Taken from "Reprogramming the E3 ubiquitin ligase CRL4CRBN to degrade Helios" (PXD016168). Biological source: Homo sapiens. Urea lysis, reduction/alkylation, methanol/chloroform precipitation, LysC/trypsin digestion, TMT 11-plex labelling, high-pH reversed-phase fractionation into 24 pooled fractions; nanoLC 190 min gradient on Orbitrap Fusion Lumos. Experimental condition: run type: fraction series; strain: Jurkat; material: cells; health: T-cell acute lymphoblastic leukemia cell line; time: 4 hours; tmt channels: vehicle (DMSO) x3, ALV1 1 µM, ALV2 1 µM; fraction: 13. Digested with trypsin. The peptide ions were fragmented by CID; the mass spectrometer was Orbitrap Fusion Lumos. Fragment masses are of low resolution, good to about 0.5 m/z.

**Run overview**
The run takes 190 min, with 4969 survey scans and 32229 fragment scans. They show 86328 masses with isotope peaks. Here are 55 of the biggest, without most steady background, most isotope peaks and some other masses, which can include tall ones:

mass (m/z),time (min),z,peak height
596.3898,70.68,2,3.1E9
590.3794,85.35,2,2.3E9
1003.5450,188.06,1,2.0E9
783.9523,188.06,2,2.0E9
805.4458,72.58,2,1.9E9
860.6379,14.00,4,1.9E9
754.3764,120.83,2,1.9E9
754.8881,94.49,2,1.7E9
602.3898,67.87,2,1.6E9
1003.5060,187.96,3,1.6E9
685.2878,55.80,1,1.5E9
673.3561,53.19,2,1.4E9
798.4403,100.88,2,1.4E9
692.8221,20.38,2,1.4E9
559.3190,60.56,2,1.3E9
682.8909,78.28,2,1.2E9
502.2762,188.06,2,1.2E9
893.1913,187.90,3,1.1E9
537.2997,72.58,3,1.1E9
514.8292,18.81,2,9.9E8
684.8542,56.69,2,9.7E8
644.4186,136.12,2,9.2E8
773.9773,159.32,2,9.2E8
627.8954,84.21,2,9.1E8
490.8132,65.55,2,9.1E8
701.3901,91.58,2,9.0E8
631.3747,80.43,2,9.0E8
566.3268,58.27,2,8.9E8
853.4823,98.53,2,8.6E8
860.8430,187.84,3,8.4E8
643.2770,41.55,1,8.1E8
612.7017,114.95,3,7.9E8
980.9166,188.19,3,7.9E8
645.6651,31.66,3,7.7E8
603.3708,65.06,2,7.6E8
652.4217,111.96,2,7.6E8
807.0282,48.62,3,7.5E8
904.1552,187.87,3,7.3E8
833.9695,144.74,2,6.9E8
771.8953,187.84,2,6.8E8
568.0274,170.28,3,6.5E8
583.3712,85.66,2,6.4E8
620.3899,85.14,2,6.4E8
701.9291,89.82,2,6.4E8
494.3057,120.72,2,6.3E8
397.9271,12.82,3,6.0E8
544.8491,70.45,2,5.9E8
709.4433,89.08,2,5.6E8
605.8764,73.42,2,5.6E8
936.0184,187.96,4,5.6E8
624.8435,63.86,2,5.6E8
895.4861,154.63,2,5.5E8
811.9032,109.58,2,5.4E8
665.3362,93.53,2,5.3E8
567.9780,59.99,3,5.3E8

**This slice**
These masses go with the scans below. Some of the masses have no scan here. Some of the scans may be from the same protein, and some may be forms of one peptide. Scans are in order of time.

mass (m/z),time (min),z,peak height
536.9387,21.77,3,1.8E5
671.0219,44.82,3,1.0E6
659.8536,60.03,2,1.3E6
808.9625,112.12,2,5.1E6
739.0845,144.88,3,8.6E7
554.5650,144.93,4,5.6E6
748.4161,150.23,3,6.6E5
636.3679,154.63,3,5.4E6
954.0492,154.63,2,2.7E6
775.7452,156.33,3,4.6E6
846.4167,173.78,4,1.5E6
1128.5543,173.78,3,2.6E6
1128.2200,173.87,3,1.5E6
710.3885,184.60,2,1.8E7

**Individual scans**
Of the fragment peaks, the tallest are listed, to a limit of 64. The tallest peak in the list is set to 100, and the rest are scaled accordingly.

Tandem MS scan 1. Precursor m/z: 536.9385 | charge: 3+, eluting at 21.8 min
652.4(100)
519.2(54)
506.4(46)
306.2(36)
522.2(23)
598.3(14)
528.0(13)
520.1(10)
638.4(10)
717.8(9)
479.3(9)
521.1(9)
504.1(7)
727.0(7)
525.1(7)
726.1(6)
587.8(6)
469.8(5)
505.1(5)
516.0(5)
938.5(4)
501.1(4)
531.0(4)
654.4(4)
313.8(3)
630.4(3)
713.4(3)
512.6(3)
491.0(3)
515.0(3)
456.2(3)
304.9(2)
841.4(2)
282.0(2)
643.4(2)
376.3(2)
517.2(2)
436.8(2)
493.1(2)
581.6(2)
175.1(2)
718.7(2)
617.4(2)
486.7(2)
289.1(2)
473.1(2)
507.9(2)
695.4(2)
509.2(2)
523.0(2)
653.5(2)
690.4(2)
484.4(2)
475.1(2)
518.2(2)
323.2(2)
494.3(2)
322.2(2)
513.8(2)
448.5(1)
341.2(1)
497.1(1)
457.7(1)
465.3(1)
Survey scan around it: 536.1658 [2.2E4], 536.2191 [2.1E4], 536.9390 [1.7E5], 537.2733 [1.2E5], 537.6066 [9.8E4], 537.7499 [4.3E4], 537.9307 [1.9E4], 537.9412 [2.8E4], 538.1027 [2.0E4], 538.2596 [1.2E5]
Peak annotations: y1 at 175.1; y2 at 306.2; y4 at 598.3; y5 at 713.4; y6 at 841.4; y7 at 938.5; y7 2+ at 469.8; b7 2+ at 506.4; b8 2+ at 587.8; b9 2+ at 652.4; b10 2+ at 717.8; b2-NH3 at 456.2; b4-NH3 at 654.4
Putative IDs:
- (+229.16)-SRPTPQDYEMR - 0.99
From: Chromodomain-helicase-DNA-binding protein 8 (CHD8, Q9HCK8)

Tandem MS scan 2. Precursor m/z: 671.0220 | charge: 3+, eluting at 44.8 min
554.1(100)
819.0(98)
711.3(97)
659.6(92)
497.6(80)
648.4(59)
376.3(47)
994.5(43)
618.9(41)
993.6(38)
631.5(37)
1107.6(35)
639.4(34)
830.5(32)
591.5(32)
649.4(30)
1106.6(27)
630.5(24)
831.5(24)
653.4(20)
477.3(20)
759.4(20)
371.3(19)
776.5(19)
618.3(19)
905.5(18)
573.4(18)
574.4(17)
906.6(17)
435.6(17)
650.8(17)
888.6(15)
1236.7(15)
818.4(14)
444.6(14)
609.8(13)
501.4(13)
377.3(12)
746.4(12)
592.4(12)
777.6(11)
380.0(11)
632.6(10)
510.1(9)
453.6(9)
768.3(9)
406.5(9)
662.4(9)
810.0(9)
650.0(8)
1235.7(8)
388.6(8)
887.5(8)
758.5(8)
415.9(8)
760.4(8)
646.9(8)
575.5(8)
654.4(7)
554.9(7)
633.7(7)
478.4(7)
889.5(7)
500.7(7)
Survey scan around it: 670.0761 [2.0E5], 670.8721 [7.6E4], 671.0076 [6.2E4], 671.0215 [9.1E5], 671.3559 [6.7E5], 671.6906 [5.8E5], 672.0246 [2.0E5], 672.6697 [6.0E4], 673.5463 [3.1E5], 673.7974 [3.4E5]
Peak annotations: y1 at 376.3; y2 at 477.3; y4 at 648.4; y5 at 776.5; y6 at 905.5; y7 2+ at 510.1; b6 at 759.4; b7 at 830.5; b7 2+ at 415.9; b8 at 993.6; b8 2+ at 497.6; b9 at 1106.6; b9 2+ at 554.1; b10 at 1235.7; b12 2+ at 711.3; b14 2+ at 818.4; y3-H2O at 573.4; y5-H2O at 758.5; y6-H2O at 887.5; y3 or y8 2+ at 591.5; y1 M+1 at 377.3; y2 M+1 at 478.4; y4 M+1 at 649.4; b6 M+1 at 760.4; y5 M+1 at 777.6
Putative IDs:
- (+229.16)-AQADGSAYIEQGNTK(+229.16) - 0.99
From: Exosome complex component RRP41 (EXOSC4, Q9NPD3)

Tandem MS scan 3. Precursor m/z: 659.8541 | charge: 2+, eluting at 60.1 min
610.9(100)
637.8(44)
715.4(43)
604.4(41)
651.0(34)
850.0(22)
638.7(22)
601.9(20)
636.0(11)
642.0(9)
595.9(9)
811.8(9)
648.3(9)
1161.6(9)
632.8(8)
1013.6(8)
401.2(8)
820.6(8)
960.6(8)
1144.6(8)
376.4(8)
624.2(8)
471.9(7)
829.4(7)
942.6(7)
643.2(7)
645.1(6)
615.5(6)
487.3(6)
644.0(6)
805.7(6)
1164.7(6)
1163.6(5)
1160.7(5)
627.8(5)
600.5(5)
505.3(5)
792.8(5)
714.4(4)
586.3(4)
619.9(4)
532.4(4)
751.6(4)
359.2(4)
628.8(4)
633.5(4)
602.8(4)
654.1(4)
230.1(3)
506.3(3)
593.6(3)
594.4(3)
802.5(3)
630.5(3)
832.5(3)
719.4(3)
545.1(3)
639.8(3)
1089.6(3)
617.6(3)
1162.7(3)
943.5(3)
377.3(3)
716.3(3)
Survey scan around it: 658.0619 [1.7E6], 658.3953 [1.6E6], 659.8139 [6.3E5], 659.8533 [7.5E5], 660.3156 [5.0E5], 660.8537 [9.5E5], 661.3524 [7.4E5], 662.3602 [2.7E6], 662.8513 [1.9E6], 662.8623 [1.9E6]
Peak annotations: y5 at 604.4; y6 at 719.4; y7 at 832.5; y8 at 960.6; b2 at 487.3; b3 at 600.5; b4 at 715.4; b5 at 829.4; b7 at 1013.6; b8 at 1144.6; prec-H2O 2+ at 651.0; b4 M+1 at 716.3
Putative IDs:
- (+229.16)-EQIDNLAMR - 0.99
From: E3 ubiquitin-protein ligase RLIM (RLIM, Q9NVW2)

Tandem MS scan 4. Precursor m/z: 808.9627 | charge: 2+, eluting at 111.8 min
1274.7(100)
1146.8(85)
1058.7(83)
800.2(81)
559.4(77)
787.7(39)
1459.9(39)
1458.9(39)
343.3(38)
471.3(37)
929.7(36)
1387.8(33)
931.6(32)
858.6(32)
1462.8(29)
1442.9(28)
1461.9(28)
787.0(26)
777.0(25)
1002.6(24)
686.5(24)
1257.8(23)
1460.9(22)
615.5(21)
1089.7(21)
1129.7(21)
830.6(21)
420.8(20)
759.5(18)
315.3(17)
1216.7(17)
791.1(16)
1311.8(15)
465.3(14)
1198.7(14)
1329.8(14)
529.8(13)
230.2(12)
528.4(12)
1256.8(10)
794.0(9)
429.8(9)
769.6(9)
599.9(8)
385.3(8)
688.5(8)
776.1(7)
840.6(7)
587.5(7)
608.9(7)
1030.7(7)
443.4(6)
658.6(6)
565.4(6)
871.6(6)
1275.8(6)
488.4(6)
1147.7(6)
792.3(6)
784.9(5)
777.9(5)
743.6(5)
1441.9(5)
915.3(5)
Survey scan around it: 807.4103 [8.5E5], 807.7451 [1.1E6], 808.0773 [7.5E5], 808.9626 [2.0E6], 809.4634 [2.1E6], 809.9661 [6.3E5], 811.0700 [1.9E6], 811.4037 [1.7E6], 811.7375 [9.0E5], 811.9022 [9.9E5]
Peak annotations: y4 at 488.4; y5 at 559.4; y6 at 688.5; y7 at 759.5; y8 at 830.6; y9 at 931.6; y10 at 1002.6; y11 at 1089.7; y12 at 1146.8; y13 at 1274.7; b1 at 343.3; b2 at 471.3; b3 at 528.4; b4 at 615.5; b5 at 686.5; b6 at 787.7; b7 at 858.6; b8 at 929.7; b9 at 1058.7; b10 at 1129.7; b11 at 1216.7; b12 at 1329.8; b13 at 1442.9; y13-H2O at 1256.8; y13-NH3 at 1257.8; b6-H2O at 769.6; b7-H2O at 840.6; b11-H2O at 1198.7; b12-H2O at 1311.8; a1 at 315.3; a2 at 443.4; a4 at 587.5; a5 at 658.6; a9 at 1030.7; prec-H2O 2+ at 800.2; y12 M+1 at 1147.7; y13 M+1 at 1275.8
Putative IDs:
- (+229.16)-LQGSATAAEASLLR - 0.99
From: Lck-interacting transmembrane adapter 1 (LIME1, Q9H400)

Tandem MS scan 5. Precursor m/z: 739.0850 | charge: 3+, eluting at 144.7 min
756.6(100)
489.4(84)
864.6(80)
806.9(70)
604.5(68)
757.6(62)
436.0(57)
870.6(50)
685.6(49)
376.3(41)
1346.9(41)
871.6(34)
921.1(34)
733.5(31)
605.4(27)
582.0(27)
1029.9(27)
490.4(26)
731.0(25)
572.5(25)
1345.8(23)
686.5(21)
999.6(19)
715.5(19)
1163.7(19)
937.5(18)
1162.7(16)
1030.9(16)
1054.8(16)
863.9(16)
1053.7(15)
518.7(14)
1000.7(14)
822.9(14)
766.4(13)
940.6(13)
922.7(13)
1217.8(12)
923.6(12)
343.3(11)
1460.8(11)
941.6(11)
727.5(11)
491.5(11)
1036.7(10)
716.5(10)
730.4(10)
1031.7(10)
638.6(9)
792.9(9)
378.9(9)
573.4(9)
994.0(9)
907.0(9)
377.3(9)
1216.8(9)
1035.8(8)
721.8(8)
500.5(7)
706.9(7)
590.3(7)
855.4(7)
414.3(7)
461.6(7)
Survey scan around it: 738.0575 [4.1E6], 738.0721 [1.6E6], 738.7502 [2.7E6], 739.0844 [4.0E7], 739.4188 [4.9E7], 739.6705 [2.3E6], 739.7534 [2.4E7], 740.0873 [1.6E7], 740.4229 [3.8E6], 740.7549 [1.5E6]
Peak annotations: y1 at 376.3; y2 at 489.4; y3 at 604.5; y4 at 733.5; y5 at 870.6; y5 2+ at 436.0; y6 at 999.6; y6 2+ at 500.5; y7 at 1162.7; y7 2+ at 582.0; y8 2+ at 638.6; y10 2+ at 730.4; y11 2+ at 766.4; y12 2+ at 822.9; y15 2+ at 937.5; b1 at 343.3; b2 at 414.3; b4 at 572.5; b5 at 685.6; b6 at 756.6; b8 at 940.6; b9 at 1053.7; b10 at 1216.8; b11 at 1345.8; b14 2+ at 863.9; y4-H2O at 715.5; b8-H2O at 922.7; b9-H2O at 1035.8; y1 M+1 at 377.3; y2 M+1 at 490.4; b4 M+1 at 573.4; y3 M+1 at 605.4; b5 M+1 at 686.5; b6 M+1 at 757.6; y5 M+1 at 871.6; y6 M+1 at 1000.7
Putative IDs:
- (+229.16)-LASALAPSIYEHEDIK(+229.16) - 0.99
From: DNA replication licensing factor MCM4 (MCM4, P33991)

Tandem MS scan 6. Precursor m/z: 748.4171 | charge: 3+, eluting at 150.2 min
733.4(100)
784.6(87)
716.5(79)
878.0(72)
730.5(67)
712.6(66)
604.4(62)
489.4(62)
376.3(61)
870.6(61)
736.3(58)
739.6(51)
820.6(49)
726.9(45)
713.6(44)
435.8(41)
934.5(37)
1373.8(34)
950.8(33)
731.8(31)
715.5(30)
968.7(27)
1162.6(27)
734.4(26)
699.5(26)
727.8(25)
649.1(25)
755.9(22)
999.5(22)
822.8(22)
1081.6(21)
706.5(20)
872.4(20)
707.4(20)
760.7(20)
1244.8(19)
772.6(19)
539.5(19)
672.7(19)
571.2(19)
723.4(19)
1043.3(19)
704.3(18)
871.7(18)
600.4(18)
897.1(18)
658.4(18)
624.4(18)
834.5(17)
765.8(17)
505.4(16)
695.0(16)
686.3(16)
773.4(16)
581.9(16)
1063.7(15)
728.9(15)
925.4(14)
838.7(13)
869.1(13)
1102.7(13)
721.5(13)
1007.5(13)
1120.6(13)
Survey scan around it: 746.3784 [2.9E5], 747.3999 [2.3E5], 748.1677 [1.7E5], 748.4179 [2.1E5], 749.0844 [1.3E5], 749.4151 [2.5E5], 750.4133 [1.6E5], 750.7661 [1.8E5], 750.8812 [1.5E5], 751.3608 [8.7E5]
Against scan 5, this peptide measures about 28.00 Da heavier. Shared peaks include scan 5's y4, y5, y5 2+, y6, y7, y7 2+, y10 2+ and y12 2+. Shifted by that mass: scan 5's b4 to 600.4, b6 to 784.6, b8 to 968.7, b9 to 1081.6, b10 to 1244.8.
Peak annotations: y1 at 376.3; y2 at 489.4; y3 at 604.4; y4 at 733.4; y5 at 870.6; y5 2+ at 435.8; y6 at 999.5; y7 at 1162.6; y7 2+ at 581.9; y10 2+ at 730.5; y12 2+ at 822.8; y15 2+ at 950.8; b4 at 600.4; b6 at 784.6; b8 at 968.7; b9 at 1081.6; b10 at 1244.8; b11 at 1373.8; b12 2+ at 755.9; b13 2+ at 820.6; b14 2+ at 878.0; b15 2+ at 934.5; y4-NH3 at 716.5; y10-H2O 2+ at 721.5; b9-H2O at 1063.7; b14-H2O 2+ at 869.1; y4 M+1 at 734.4; y5 M+1 at 871.7
Putative IDs:
- (+229.16)-LAS(+27.99)ALAPSIYEHEDIK(+229.16) - 0.85
From: DNA replication licensing factor MCM4 (MCM4, P33991)

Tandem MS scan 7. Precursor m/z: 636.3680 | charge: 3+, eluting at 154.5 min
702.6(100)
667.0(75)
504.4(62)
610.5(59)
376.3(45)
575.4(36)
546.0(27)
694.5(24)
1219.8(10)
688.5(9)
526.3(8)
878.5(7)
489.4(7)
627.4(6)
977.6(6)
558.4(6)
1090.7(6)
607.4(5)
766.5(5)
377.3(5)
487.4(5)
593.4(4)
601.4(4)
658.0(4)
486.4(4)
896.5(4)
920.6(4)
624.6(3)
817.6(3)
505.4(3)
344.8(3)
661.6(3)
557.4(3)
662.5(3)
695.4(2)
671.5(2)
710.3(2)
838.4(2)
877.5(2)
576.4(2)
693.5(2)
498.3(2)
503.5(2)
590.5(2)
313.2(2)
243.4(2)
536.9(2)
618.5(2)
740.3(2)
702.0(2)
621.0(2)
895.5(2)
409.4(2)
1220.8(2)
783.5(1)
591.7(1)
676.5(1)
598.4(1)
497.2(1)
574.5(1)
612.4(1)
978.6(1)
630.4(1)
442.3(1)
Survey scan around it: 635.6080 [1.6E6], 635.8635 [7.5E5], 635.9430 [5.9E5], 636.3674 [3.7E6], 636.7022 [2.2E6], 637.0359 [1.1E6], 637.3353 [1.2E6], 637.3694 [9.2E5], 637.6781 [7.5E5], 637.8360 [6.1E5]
Peak annotations: y1 at 376.3; y2 at 504.4; y3 at 575.4; y4 at 688.5; y4 2+ at 344.8; y5 at 817.6; y9 2+ at 607.4; b3 at 593.4; b4 at 694.5; b6 at 920.6; b7 at 977.6; b7 2+ at 489.4; b8 at 1090.7; b8 2+ at 546.0; b9 at 1219.8; b9 2+ at 610.5; b10 2+ at 667.0; b11 2+ at 702.6; b12 2+ at 766.5; y2-H2O at 486.4; y2-NH3 at 487.4; y3-H2O at 557.4; y3-NH3 at 558.4; y4-NH3 at 671.5; b9-H2O 2+ at 601.4; b11-H2O 2+ at 693.5; y1 M+1 at 377.3; y2 M+1 at 505.4; y3 M+1 at 576.4; b4 M+1 at 695.4; b7 M+1 at 978.6; b9 M+1 at 1220.8
Putative IDs:
- (+229.16)-YSLTPEGLELAQK(+229.16) - 0.99
From: Structure-specific endonuclease subunit MUS81 (MUS81, Q96NY9)

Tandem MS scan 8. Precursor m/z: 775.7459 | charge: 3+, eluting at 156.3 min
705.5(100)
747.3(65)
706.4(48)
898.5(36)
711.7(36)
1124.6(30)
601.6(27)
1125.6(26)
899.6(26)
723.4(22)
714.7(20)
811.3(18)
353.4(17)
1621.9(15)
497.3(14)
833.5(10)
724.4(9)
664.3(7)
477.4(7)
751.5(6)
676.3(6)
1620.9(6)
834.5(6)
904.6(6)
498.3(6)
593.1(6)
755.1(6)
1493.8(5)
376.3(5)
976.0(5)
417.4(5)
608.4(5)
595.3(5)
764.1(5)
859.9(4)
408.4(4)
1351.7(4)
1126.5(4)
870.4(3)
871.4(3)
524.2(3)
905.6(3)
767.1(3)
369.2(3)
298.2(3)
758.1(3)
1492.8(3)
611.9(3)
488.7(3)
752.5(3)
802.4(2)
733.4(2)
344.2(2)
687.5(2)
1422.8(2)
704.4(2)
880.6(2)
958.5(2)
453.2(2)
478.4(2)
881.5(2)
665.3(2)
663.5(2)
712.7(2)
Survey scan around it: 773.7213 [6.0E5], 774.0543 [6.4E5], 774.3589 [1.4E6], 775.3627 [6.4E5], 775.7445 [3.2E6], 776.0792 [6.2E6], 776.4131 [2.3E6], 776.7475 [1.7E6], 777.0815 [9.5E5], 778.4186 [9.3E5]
Peak annotations: y1 at 376.3; y2 at 477.4; y3 at 608.4; y4 at 705.5; y4 2+ at 353.4; y5 at 833.5; y5 2+ at 417.4; y6 at 904.6; y9 2+ at 601.6; y11 2+ at 714.7; b4 at 664.3; b5 at 751.5; b6 at 898.5; b8 at 1124.6; b11 2+ at 711.7; b12 at 1492.8; b12 2+ at 747.3; b13 at 1620.9; b13 2+ at 811.3; y4-H2O at 687.5; y7-NH3 at 958.5; b5-H2O at 733.4; a5 at 723.4; y2 M+1 at 478.4; b4 M+1 at 665.3; y4 M+1 at 706.4; b5 M+1 at 752.5; y5 M+1 at 834.5; b6 M+1 at 899.6; y6 M+1 at 905.6; b8 M+1 at 1125.6
Putative IDs:
- (+229.16)-ASLYSFPEPEAAQPMTK(+229.16) - 0.99
From: Melanoma antigen preferentially expressed in tumors (PRAME, P78395)

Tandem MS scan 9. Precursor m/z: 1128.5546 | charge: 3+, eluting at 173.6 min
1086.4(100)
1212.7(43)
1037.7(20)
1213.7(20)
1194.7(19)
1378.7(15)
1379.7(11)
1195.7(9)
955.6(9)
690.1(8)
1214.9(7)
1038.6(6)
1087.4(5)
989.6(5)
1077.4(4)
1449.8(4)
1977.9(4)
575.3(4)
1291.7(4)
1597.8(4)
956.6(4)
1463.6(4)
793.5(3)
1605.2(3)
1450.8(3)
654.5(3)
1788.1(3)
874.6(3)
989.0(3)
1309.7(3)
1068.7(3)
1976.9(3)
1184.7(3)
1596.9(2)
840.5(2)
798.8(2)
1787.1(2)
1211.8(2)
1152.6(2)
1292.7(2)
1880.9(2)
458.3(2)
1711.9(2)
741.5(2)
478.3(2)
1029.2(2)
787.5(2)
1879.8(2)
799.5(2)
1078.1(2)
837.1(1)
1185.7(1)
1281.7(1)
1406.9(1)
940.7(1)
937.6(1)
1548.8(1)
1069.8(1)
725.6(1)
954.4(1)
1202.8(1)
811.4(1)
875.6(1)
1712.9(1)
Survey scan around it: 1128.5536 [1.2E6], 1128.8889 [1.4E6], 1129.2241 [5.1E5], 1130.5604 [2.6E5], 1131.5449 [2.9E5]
Peak annotations: y6 at 787.5; y7 at 874.6; y9 at 1152.6; y10 at 1281.7; y11 at 1378.7; y11 2+ at 690.1; y12 at 1449.8; y13 at 1596.9; y14 at 1711.9; y17 at 1976.9; y17 2+ at 989.0; y19 2+ at 1086.4; y22 2+ at 1214.9; b2 at 458.3; b4 at 654.5; b6 at 840.5; b7 at 955.6; b8 at 1068.7; b10 at 1212.7; b11 at 1309.7; b16 at 1787.1; b10-H2O at 1194.7; b11-H2O at 1291.7; a10 at 1184.7; y18 2+ or y8 at 1037.7; y7 M+1 at 875.6; b7 M+1 at 956.6; b8 M+1 at 1069.8; b10-H2O M+1 at 1195.7; b10 M+1 at 1213.7; b11-H2O M+1 at 1292.7; y11 M+1 at 1379.7; y12 M+1 at 1450.8; y14 M+1 at 1712.9
Putative IDs:
- (+229.16)-VEPVGEDLGSPPPPADFAPEDYSSFQHIR isolated at M+1 - 0.99
From: Nuclear factor of activated T-cells, cytoplasmic 1 (NFATC1, O95644)

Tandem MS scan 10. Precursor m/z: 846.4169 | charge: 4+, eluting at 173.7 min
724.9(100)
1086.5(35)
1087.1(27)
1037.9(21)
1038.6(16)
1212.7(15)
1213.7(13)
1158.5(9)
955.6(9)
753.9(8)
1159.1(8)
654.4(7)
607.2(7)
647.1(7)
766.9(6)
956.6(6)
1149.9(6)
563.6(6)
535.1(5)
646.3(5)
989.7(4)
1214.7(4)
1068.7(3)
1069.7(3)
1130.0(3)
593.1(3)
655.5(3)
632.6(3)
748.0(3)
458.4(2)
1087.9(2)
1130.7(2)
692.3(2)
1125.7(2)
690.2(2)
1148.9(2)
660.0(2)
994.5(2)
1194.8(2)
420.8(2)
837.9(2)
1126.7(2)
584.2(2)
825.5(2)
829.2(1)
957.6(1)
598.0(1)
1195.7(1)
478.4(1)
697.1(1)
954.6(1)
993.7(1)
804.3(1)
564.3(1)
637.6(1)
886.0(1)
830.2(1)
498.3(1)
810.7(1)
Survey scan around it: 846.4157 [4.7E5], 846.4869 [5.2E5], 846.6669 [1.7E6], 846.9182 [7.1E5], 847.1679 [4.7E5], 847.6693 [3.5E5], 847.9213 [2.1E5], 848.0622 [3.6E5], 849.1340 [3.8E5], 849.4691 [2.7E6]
Peak annotations: y18 2+ at 1037.9; y19 2+ at 1086.5; y21 2+ at 1158.5; b2 at 458.4; b4 at 654.4; b7 at 955.6; b8 at 1068.7; b9 at 1125.7; b10 at 1212.7; b4 M+1 at 655.5; b7 M+1 at 956.6; b9 M+1 at 1126.7; b10 M+1 at 1213.7
Putative IDs:
- (+229.16)-VEPVGEDLGSPPPPADFAPEDYSSFQHIR - 0.90
From: Nuclear factor of activated T-cells, cytoplasmic 1 (NFATC1, O95644)

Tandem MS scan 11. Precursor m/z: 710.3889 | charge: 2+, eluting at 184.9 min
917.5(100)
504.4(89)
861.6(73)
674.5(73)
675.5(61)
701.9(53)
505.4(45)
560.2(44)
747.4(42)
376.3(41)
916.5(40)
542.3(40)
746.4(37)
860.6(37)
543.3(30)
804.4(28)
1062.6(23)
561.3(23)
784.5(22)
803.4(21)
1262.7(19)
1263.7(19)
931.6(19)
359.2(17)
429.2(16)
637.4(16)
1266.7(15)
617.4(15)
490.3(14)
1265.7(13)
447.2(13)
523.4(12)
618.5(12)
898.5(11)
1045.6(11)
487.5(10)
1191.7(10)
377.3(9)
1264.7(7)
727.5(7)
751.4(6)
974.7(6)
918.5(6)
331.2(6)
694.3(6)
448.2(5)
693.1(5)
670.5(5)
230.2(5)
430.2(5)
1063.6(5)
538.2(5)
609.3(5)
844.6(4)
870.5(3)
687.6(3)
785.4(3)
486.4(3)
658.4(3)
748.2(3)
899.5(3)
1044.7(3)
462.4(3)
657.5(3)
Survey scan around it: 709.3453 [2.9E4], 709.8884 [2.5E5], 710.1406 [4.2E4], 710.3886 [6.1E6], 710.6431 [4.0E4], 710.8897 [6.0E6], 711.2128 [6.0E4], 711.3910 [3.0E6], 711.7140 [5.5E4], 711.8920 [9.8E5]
Peak annotations: y1 at 376.3; y2 at 447.2; y4 at 617.4; y5 at 674.5; b1 at 359.2; b4 at 746.4; y5-NH3 at 657.5; a1 at 331.2; b5 or y6 at 803.4; y1 M+1 at 377.3; y2 M+1 at 448.2
Putative IDs:
- (+229.16)-EEEEGAVAK(+229.16) - 0.75
From: Mitogen-activated protein kinase kinase kinase 10 (MAP3K10, Q02779), if the peptide is right

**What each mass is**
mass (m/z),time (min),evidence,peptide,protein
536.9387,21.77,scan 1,(+229.16)-SRPTPQDYEMR,CHD8
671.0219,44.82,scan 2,(+229.16)-AQADGSAYIEQGNTK(+229.16),EXOSC4
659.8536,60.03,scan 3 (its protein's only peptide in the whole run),(+229.16)-EQIDNLAMR,RLIM (rests on one peptide)
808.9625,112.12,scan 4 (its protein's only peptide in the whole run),(+229.16)-LQGSATAAEASLLR,LIME1 (rests on one peptide)
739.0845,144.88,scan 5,(+229.16)-LASALAPSIYEHEDIK(+229.16),MCM4
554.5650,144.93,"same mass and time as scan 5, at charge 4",(+229.16)-LASALAPSIYEHEDIK(+229.16),MCM4
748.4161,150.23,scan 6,(+229.16)-LAS(+27.99)ALAPSIYEHEDIK(+229.16),MCM4
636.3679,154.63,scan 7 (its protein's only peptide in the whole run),(+229.16)-YSLTPEGLELAQK(+229.16),MUS81 (rests on one peptide)
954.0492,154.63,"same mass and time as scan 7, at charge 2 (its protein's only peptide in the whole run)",(+229.16)-YSLTPEGLELAQK(+229.16),MUS81 (rests on one peptide)
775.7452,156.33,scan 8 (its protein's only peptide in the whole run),(+229.16)-ASLYSFPEPEAAQPMTK(+229.16),PRAME (rests on one peptide)
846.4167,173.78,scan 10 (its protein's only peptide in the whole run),(+229.16)-VEPVGEDLGSPPPPADFAPEDYSSFQHIR,NFATC1 (rests on one peptide)
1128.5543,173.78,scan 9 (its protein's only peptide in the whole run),(+229.16)-VEPVGEDLGSPPPPADFAPEDYSSFQHIR isolated at M+1,NFATC1 (rests on one peptide)
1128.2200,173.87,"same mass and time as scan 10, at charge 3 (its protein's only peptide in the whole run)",(+229.16)-VEPVGEDLGSPPPPADFAPEDYSSFQHIR,NFATC1 (rests on one peptide)
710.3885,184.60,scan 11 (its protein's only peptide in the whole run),(+229.16)-EEEEGAVAK(+229.16) (uncertain),"MAP3K10, if the peptide is right (rests on one peptide)"